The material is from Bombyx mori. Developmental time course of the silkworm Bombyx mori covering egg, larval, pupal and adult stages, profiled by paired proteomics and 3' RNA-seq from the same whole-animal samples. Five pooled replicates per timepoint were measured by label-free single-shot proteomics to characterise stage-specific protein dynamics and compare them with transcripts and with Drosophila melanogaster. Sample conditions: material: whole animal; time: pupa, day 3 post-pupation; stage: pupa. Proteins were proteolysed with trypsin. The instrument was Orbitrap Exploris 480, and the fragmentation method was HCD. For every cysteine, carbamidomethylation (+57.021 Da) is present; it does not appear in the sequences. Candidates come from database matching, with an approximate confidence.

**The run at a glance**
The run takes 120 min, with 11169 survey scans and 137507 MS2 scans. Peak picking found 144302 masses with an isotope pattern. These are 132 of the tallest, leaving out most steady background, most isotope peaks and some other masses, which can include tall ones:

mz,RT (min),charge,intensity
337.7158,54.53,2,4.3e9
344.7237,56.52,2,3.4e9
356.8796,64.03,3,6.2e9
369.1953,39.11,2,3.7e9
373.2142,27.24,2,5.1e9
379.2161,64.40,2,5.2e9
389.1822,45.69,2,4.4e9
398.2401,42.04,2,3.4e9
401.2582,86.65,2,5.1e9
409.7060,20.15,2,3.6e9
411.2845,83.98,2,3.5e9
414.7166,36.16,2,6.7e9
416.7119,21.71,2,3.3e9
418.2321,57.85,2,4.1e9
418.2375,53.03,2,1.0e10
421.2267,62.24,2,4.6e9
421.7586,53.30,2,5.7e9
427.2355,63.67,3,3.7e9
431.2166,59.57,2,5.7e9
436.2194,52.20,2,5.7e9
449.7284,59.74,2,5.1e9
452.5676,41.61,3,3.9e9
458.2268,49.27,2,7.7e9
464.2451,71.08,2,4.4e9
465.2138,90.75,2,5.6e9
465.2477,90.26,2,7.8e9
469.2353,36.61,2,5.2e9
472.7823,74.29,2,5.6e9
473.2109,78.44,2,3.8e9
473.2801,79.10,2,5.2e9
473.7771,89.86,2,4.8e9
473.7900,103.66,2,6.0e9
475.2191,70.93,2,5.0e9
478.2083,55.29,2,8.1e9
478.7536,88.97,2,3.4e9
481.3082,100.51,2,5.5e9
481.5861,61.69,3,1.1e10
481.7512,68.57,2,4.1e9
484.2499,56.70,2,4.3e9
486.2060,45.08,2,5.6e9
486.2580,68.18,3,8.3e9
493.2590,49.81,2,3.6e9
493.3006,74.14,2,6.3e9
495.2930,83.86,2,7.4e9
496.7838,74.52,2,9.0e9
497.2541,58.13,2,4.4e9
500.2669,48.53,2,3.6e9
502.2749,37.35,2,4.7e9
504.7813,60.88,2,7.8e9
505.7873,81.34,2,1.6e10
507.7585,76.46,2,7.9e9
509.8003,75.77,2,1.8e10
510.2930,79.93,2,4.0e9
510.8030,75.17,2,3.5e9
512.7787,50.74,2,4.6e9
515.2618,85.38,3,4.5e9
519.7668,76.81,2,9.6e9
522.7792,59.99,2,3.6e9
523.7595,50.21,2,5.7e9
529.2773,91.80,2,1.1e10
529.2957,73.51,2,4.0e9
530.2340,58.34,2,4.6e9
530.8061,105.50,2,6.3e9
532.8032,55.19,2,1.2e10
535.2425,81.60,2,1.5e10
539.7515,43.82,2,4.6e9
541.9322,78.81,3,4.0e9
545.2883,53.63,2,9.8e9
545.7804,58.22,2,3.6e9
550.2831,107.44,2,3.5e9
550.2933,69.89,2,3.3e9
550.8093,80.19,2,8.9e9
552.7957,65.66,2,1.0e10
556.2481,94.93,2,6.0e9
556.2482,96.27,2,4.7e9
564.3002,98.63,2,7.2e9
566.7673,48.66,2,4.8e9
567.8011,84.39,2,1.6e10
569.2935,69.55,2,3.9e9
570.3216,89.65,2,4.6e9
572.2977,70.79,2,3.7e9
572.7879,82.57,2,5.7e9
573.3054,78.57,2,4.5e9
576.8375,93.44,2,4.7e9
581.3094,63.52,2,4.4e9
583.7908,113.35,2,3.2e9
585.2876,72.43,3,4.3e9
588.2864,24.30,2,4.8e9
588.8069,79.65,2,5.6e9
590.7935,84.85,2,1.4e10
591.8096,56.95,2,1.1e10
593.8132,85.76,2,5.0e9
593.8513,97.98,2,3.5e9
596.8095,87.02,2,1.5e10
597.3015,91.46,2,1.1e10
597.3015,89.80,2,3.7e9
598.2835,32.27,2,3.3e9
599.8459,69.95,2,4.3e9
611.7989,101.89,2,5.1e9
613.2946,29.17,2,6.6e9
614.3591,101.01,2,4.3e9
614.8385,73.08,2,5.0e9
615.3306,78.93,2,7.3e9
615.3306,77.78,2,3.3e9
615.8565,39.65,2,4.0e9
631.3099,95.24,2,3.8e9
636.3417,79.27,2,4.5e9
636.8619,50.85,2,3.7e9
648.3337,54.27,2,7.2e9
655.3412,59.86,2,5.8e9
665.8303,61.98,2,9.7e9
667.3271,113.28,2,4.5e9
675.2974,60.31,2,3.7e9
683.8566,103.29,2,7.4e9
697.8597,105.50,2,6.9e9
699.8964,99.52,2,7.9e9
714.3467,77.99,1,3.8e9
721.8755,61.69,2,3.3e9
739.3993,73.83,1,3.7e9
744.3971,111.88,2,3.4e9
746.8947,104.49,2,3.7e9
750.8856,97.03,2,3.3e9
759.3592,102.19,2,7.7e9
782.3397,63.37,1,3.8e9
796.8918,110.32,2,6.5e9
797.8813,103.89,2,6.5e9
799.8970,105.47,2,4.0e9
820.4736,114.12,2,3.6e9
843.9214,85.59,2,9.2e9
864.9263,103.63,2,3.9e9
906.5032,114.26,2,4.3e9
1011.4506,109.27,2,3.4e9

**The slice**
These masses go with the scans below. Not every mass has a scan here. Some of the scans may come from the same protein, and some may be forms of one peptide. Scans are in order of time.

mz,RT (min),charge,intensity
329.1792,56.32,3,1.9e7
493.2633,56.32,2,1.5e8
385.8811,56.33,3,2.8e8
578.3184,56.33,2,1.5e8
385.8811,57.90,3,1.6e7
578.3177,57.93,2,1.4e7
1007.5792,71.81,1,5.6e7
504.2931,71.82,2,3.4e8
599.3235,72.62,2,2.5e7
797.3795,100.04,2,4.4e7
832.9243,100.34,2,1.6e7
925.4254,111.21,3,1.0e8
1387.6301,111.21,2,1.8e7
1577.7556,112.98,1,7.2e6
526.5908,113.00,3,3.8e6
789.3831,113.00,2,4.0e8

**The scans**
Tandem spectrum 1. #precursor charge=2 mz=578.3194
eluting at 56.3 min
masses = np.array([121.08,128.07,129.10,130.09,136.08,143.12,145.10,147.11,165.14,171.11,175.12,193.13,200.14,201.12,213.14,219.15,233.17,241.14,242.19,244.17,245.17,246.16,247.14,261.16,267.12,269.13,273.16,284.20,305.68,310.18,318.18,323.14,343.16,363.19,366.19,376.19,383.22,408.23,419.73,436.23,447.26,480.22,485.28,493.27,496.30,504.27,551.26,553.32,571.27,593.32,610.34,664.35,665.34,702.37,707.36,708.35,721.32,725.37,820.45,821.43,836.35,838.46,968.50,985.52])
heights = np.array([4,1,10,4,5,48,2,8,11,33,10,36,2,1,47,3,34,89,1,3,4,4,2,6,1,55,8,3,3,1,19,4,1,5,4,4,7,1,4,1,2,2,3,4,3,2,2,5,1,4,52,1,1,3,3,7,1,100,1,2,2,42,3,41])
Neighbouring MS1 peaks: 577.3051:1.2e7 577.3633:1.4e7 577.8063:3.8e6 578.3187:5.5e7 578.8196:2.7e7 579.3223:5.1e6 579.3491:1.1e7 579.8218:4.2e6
Ion assignments:
143.12	a2
171.11	b2
175.12	y1
219.15	internal VF-CO
233.17	internal FI-CO
246.16	y2
247.14	internal VF
261.16	internal FI
305.68	y6²⁺
318.18	b3
343.16	internal IDGG
363.19	y7²⁺
366.19	y3-NH3
376.19	internal FID
383.22	y3
419.73	y8²⁺
493.27	y9²⁺
496.30	y4
553.32	y5
593.32	y6-NH3
610.34	y6
707.36	y7-H2O
708.35	y7-NH3
725.37	y7
820.45	y8-H2O
821.43	y8-NH3
838.46	y8
968.50	y9-NH3
985.52	y9
Peptide call: AVFIDGGIHAR
P(correct): 99%
Other candidates: none

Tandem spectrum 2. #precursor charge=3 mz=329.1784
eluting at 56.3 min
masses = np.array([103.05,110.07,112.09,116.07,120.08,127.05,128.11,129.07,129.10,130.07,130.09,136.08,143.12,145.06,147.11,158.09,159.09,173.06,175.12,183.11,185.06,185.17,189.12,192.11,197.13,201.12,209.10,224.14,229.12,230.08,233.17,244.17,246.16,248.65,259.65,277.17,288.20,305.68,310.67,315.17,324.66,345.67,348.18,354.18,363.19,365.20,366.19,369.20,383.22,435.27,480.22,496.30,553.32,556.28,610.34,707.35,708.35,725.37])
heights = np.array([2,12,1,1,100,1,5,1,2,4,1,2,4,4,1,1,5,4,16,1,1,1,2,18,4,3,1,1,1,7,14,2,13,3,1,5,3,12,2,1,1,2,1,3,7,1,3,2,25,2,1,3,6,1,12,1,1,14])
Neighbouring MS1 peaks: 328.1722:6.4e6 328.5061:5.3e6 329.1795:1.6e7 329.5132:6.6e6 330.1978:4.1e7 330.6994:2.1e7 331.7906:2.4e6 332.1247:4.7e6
Compared with scan 1, the neutral mass is about 170.11 Da lighter. The two peak together, so the shorter may have broken off the longer in the ion source. Shared peaks include that scan's y2, y3, y4, y5, y6, y6²⁺, y7 and y7²⁺.
Ion assignments:
110.07	H immonium
112.09	R-NH3 immonium
120.08	F immonium
145.06	internal DG-CO
158.09	y1-NH3
173.06	internal DG
175.12	y1
192.11	y3²⁺
201.12	internal ID-CO
209.10	internal HA
229.12	internal ID
230.08	internal DGG
233.17	a2
246.16	y2
248.65	y4²⁺
277.17	y5²⁺
305.68	y6²⁺
354.18	y7-H2O²⁺
363.19	y7²⁺
365.20	internal GGIH
366.19	y3-NH3
383.22	y3
496.30	y4
553.32	y5
610.34	y6
707.35	y7-H2O
725.37	y7
Peptide call: FIDGGIHAR
P(correct): 99%
Other candidates: none

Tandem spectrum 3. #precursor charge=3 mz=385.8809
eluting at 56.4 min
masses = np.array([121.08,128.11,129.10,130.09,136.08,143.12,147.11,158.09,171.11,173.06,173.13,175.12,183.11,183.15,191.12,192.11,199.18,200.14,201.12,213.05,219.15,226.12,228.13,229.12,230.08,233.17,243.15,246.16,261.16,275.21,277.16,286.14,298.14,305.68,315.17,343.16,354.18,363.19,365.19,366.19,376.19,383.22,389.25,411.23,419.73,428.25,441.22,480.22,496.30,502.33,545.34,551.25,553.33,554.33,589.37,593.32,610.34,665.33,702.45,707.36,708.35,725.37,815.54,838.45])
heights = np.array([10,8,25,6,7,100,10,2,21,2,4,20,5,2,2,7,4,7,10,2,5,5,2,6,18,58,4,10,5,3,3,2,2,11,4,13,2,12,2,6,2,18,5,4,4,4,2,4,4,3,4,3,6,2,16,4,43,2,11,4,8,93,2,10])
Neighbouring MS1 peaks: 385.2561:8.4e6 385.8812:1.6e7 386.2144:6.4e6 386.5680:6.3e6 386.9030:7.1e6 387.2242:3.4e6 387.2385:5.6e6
Same neutral mass as scan 1, in a different charge state and at about the same time. Shared peaks include scan 1's y3, y4, y6, y6²⁺, y7, y7²⁺, y8 and y8²⁺.
Ion assignments:
143.12	a2
158.09	y1-NH3
171.11	b2
173.06	internal DG
175.12	y1
192.11	y3²⁺
228.13	internal GGI
230.08	internal DGG
233.17	internal FI-CO
246.16	y2
261.16	internal FI
277.16	y5²⁺
286.14	internal IDG
305.68	y6²⁺
363.19	y7²⁺
365.19	internal GGIH
366.19	y3-NH3
376.19	internal FID
383.22	y3
419.73	y8²⁺
496.30	y4
593.32	y6-NH3
610.34	y6
707.36	y7-H2O
708.35	y7-NH3
725.37	y7
838.45	y8
Peptide call: AVFIDGGIHAR
P(correct): 99%
Other candidates: none
Probably mixed in: LDNIISLNKK [z=3] - y1 147.11, b2 229.12, y2 275.21, b3 343.16, y3 389.25, y4 502.33, y5 589.37, y6 702.45, y7 815.54

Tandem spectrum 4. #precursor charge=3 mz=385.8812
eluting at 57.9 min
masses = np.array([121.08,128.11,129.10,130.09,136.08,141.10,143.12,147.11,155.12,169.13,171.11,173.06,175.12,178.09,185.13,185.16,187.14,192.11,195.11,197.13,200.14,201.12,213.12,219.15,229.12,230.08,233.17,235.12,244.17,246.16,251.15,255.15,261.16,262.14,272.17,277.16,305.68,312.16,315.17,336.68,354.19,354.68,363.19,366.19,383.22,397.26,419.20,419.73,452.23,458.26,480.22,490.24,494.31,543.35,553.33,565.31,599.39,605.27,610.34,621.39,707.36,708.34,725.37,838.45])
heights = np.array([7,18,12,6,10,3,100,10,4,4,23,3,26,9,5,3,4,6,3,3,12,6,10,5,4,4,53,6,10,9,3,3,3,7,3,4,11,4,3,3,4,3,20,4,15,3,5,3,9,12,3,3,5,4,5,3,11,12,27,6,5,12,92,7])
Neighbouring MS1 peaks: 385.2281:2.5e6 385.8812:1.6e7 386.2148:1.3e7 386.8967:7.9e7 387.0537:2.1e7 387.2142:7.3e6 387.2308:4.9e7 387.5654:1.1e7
The same precursor as scan 3. The peaks in common include that scan's y3²⁺, y5²⁺, y6, y6²⁺, y7, y7²⁺, y8 and y8²⁺.
Ion assignments:
143.12	a2
171.11	b2
173.06	internal DG
175.12	y1
192.11	y3²⁺
201.12	internal ID-CO
229.12	internal ID
230.08	internal DGG
233.17	internal FI-CO
246.16	y2
251.15	internal IH
261.16	internal FI
277.16	y5²⁺
305.68	y6²⁺
354.19	y7-H2O²⁺
354.68	y7-NH3²⁺
363.19	y7²⁺
366.19	y3-NH3
383.22	y3
419.73	y8²⁺
610.34	y6
707.36	y7-H2O
708.34	y7-NH3
725.37	y7
838.45	y8
Peptide call: AVFIDGGIHAR
P(correct): 99%
Other candidates: none

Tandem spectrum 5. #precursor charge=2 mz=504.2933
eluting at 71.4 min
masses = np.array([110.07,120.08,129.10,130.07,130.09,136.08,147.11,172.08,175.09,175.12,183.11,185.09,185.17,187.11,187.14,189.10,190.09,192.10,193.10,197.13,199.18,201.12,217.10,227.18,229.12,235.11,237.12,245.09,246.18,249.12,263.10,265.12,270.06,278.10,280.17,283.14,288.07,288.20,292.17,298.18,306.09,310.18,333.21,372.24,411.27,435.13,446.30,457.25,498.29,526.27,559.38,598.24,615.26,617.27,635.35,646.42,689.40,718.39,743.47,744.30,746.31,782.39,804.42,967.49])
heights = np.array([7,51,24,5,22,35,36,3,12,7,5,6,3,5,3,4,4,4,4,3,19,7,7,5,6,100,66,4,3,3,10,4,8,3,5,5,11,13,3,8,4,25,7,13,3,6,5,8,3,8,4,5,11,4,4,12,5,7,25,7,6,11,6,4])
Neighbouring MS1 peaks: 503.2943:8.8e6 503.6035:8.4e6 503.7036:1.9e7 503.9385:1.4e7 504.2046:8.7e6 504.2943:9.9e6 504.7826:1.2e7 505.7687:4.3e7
Ion assignments:
129.10	y1-H2O
130.09	y1-NH3
136.08	Y immonium
147.11	y1
237.12	a2
246.18	y2
265.12	b2
280.17	internal PSI-H2O
298.18	internal PSI
333.21	y3
372.24	y7²⁺
446.30	y4
498.29	internal PSIIS
559.38	y5
646.42	y6
743.47	y7
Peptide call: TYPSIISVK
P(correct): 99%
Other candidates: none

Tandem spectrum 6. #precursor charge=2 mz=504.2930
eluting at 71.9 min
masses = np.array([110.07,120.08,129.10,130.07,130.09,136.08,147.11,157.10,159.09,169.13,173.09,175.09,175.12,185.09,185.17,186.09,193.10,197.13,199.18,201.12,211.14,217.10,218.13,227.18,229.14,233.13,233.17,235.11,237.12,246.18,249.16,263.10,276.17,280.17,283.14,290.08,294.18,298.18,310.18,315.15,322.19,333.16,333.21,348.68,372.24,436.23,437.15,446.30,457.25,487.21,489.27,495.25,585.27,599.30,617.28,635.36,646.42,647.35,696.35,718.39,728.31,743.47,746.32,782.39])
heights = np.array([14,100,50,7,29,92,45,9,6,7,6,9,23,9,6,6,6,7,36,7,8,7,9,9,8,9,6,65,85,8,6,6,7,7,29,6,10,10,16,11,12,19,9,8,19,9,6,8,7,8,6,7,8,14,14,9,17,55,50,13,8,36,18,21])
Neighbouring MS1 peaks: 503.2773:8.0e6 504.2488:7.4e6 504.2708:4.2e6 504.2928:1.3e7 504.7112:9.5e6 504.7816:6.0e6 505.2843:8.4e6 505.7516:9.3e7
Same precursor as scan 5. The peaks in common include scan 5's y1, y2, y3, y4, y6, y7 and y7²⁺.
Ion assignments:
129.10	y1-H2O
130.09	y1-NH3
136.08	Y immonium
147.11	y1
237.12	a2
246.18	y2
280.17	internal PSI-H2O
298.18	internal PSI
333.21	y3
372.24	y7²⁺
446.30	y4
646.42	y6
743.47	y7
Peptide call: TYPSIISVK
P(correct): 99%
Other candidates: none

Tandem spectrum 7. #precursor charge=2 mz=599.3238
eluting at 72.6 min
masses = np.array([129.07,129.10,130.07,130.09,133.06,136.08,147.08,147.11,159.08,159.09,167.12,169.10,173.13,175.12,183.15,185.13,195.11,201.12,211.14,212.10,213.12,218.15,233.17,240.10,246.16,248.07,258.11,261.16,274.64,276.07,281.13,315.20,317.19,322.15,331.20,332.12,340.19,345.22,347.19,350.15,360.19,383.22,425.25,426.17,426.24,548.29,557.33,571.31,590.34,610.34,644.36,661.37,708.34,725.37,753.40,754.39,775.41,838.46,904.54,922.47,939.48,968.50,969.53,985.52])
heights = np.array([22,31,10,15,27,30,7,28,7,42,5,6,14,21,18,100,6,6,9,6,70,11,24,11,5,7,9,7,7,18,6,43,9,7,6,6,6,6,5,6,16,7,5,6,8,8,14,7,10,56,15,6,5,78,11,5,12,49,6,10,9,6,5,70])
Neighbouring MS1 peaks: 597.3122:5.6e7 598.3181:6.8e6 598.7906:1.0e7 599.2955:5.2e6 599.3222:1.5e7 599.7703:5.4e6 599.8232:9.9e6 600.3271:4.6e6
Relative to scan 1, the neutral mass is about 42.01 Da heavier. Shared peaks include that scan's y1, y3, y6, y7, y8 and y9. Shifted by that mass: scan 1's b2 to 213.12, b3 to 360.19.
Ion assignments:
175.12	y1
185.13	a2
195.11	b2-H2O
213.12	b2
233.17	internal FI-CO
261.16	internal FI
360.19	b3
383.22	y3
610.34	y6
708.34	y7-NH3
725.37	y7
838.46	y8
968.50	y9-NH3
985.52	y9
Peptide call: [Acetyl]-AVFIDGGIHAR
P(correct): 80%
Other candidates: anything else (prob. 20%)

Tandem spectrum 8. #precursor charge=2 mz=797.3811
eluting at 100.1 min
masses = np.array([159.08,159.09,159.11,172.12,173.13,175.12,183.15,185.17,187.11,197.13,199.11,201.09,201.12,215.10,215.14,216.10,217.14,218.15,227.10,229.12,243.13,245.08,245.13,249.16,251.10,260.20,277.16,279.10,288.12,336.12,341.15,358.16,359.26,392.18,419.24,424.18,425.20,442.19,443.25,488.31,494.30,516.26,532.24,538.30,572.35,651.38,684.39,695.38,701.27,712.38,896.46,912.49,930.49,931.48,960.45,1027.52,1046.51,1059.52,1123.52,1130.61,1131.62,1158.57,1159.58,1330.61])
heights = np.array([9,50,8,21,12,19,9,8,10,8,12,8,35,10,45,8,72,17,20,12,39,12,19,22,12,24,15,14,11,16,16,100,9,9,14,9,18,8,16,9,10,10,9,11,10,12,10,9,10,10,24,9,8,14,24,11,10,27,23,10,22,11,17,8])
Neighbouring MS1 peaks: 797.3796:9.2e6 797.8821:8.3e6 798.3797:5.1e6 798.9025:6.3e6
Ion assignments:
201.12	y2-NH3
215.14	a2
218.15	y2
243.13	b2
358.16	b3
392.18	internal DIY
494.30	y4
896.46	y8-CH4SO
960.45	y8
1059.52	y9-CH4SO
1123.52	y9
Peptide call: LEDIYGFM[Oxidation]DYLAK
P(correct): 99%
Other candidates: none

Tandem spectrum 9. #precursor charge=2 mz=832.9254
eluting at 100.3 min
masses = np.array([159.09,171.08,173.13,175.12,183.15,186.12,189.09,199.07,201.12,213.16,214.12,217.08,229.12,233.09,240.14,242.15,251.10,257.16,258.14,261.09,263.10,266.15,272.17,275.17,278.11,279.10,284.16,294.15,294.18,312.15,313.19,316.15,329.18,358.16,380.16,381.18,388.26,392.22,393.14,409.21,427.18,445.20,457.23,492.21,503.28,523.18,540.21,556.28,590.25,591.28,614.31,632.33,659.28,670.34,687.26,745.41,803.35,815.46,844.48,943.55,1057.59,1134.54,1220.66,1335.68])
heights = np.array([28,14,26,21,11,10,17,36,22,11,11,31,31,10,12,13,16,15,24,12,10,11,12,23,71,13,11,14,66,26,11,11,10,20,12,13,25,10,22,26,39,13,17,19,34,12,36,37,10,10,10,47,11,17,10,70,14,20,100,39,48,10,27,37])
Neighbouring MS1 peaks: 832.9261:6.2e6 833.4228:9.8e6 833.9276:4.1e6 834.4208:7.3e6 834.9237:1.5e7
Ion assignments:
173.13	internal SI-CO
186.12	internal NV-CO
189.09	a2
199.07	b2-H2O
201.12	internal SI
213.16	internal VI
214.12	internal NV
217.08	b2
229.12	internal ID
242.15	internal LQ
251.10	internal DY-CO
258.14	y2-NH3
275.17	y2
278.11	internal YN
279.10	internal DY
312.15	b3-H2O
316.15	internal SID
358.16	internal IED
388.26	y3
393.14	internal DYN
427.18	b4-H2O
445.20	b4
457.23	internal VIED
492.21	internal DYNV
503.28	y4
590.25	b5-H2O
632.33	y5
745.41	y6
803.35	b7-H2O
844.48	y7
943.55	y8
1057.59	y9
1220.66	y10
1335.68	y11
Peptide call: ESIDYNVVIEDLQK
P(correct): 99%
Other candidates: none

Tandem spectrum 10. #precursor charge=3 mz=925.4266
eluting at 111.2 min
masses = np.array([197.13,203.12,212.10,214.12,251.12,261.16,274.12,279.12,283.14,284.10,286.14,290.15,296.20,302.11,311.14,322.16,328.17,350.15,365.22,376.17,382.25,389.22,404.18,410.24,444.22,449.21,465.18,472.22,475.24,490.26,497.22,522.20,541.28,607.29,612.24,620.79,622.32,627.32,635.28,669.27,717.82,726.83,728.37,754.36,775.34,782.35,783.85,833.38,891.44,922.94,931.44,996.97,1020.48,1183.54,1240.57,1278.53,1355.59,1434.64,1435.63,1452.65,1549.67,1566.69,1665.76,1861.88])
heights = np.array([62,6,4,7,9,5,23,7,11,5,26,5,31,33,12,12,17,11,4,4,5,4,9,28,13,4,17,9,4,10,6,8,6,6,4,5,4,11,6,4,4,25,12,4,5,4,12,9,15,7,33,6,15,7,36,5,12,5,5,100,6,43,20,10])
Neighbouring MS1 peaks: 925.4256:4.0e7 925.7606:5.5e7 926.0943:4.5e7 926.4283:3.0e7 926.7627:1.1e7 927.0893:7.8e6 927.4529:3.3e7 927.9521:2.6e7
Ion assignments:
197.13	internal PV
212.10	internal NP
214.12	internal VN
251.12	internal FM-CO
274.12	internal DW-CO
279.12	internal FM
283.14	internal YF-CO
286.14	b3
290.15	y2
296.20	internal PVV
302.11	internal DW
311.14	internal YF
322.16	internal WY-CO
328.17	internal MPV
350.15	internal WY
376.17	internal FMP
389.22	y3
410.24	internal PVVN
444.22	a4
465.18	internal DWY
472.22	b4
475.24	internal FMPV
490.26	y4
497.22	internal WYF
607.29	a5
612.24	internal DWYF
620.79	y10²⁺
622.32	internal PVVNPD
627.32	y5
635.28	b5
717.82	y12-H2O²⁺
726.83	y12²⁺
728.37	y6
754.36	a6
775.34	y13-NH3²⁺
782.35	b6
783.85	y13²⁺
833.38	y14²⁺
891.44	y7
922.94	y16-NH3²⁺
931.44	y16²⁺
996.97	y17²⁺
1020.48	y8
1183.54	y9
1240.57	y10
1355.59	y11
1434.64	y12-H2O
1435.63	y12-NH3
1452.65	y12
1549.67	y13-NH3
1566.69	y13
1665.76	y14
1861.88	y16
Peptide call: GIDWYFMPVVNPDGYEYTHTVDR
P(correct): 99%
Other candidates: none

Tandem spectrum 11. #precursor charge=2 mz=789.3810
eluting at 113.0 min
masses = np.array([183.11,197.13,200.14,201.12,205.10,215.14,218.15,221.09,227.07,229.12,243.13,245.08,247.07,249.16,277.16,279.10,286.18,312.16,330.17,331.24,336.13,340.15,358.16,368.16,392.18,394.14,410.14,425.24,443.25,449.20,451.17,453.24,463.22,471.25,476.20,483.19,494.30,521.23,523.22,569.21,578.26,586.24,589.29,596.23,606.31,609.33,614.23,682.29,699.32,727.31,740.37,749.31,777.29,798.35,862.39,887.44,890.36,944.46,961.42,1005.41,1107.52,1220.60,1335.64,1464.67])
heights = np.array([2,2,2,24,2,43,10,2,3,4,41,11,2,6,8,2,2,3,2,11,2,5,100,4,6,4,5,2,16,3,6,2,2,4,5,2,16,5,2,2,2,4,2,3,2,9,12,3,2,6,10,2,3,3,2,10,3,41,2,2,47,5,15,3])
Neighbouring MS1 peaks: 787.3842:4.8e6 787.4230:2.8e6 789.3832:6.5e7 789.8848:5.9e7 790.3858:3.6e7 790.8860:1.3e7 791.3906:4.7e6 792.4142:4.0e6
Against scan 8, the neutral mass is about 16.00 Da lighter. Shared peaks include that scan's b2, b3, y2 and y4. Moved by the same mass: scan 8's y8 to 944.46, y9 to 1107.52.
Ion assignments:
200.14	y2-H2O
201.12	y2-NH3
205.10	internal GF
215.14	a2
218.15	y2
221.09	internal YG
227.07	internal ED-H2O
229.12	internal DI
243.13	b2
245.08	internal ED
247.07	internal MD
249.16	internal IY-CO
277.16	internal IY
279.10	internal DY
330.17	a3
331.24	y3
340.15	b3-H2O
358.16	b3
368.16	internal YGF
392.18	internal DIY
394.14	internal FMD
410.14	internal MDY
449.20	internal DIYG
451.17	internal GFMD
463.22	internal DYLA
494.30	y4
521.23	internal EDIY
523.22	internal MDYL
609.33	y5
740.37	y6
887.44	y7
944.46	y8
1107.52	y9
1220.60	y10
1335.64	y11
1464.67	y12
Peptide call: LEDIYGFMDYLAK
P(correct): 99%
Other candidates: none

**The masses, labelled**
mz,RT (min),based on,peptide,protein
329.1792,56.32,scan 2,FIDGGIHAR,MF-CPA
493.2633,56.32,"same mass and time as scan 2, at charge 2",FIDGGIHAR,MF-CPA
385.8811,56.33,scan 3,AVFIDGGIHAR,MF-CPA
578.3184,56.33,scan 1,AVFIDGGIHAR,MF-CPA
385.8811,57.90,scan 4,AVFIDGGIHAR,MF-CPA
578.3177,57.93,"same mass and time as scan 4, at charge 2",AVFIDGGIHAR,MF-CPA
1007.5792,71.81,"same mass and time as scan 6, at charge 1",TYPSIISVK,MF-CPA
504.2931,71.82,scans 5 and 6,TYPSIISVK,MF-CPA
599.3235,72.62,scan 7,[Acetyl]-AVFIDGGIHAR (uncertain),"MF-CPA, if the peptide is right"
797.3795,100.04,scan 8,LEDIYGFM[Oxidation]DYLAK,MF-CPA
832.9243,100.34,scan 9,ESIDYNVVIEDLQK,MF-CPA
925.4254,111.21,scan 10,GIDWYFMPVVNPDGYEYTHTVDR,MF-CPA
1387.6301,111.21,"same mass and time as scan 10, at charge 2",GIDWYFMPVVNPDGYEYTHTVDR,MF-CPA
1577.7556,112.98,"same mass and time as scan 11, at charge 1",LEDIYGFMDYLAK,MF-CPA
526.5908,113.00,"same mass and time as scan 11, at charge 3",LEDIYGFMDYLAK,MF-CPA
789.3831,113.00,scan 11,LEDIYGFMDYLAK,MF-CPA

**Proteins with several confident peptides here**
- Scans 1, 2, 3, 4, 5, 6, 8, 9, 10 and 11: 6 peptides of Molting fluid carboxypeptidase A (MF-CPA, Q60F93). These scans cover residues 145-158, 190-211, 236-246 and 274-296 of its 479 residues. Scan 7 may belong here too.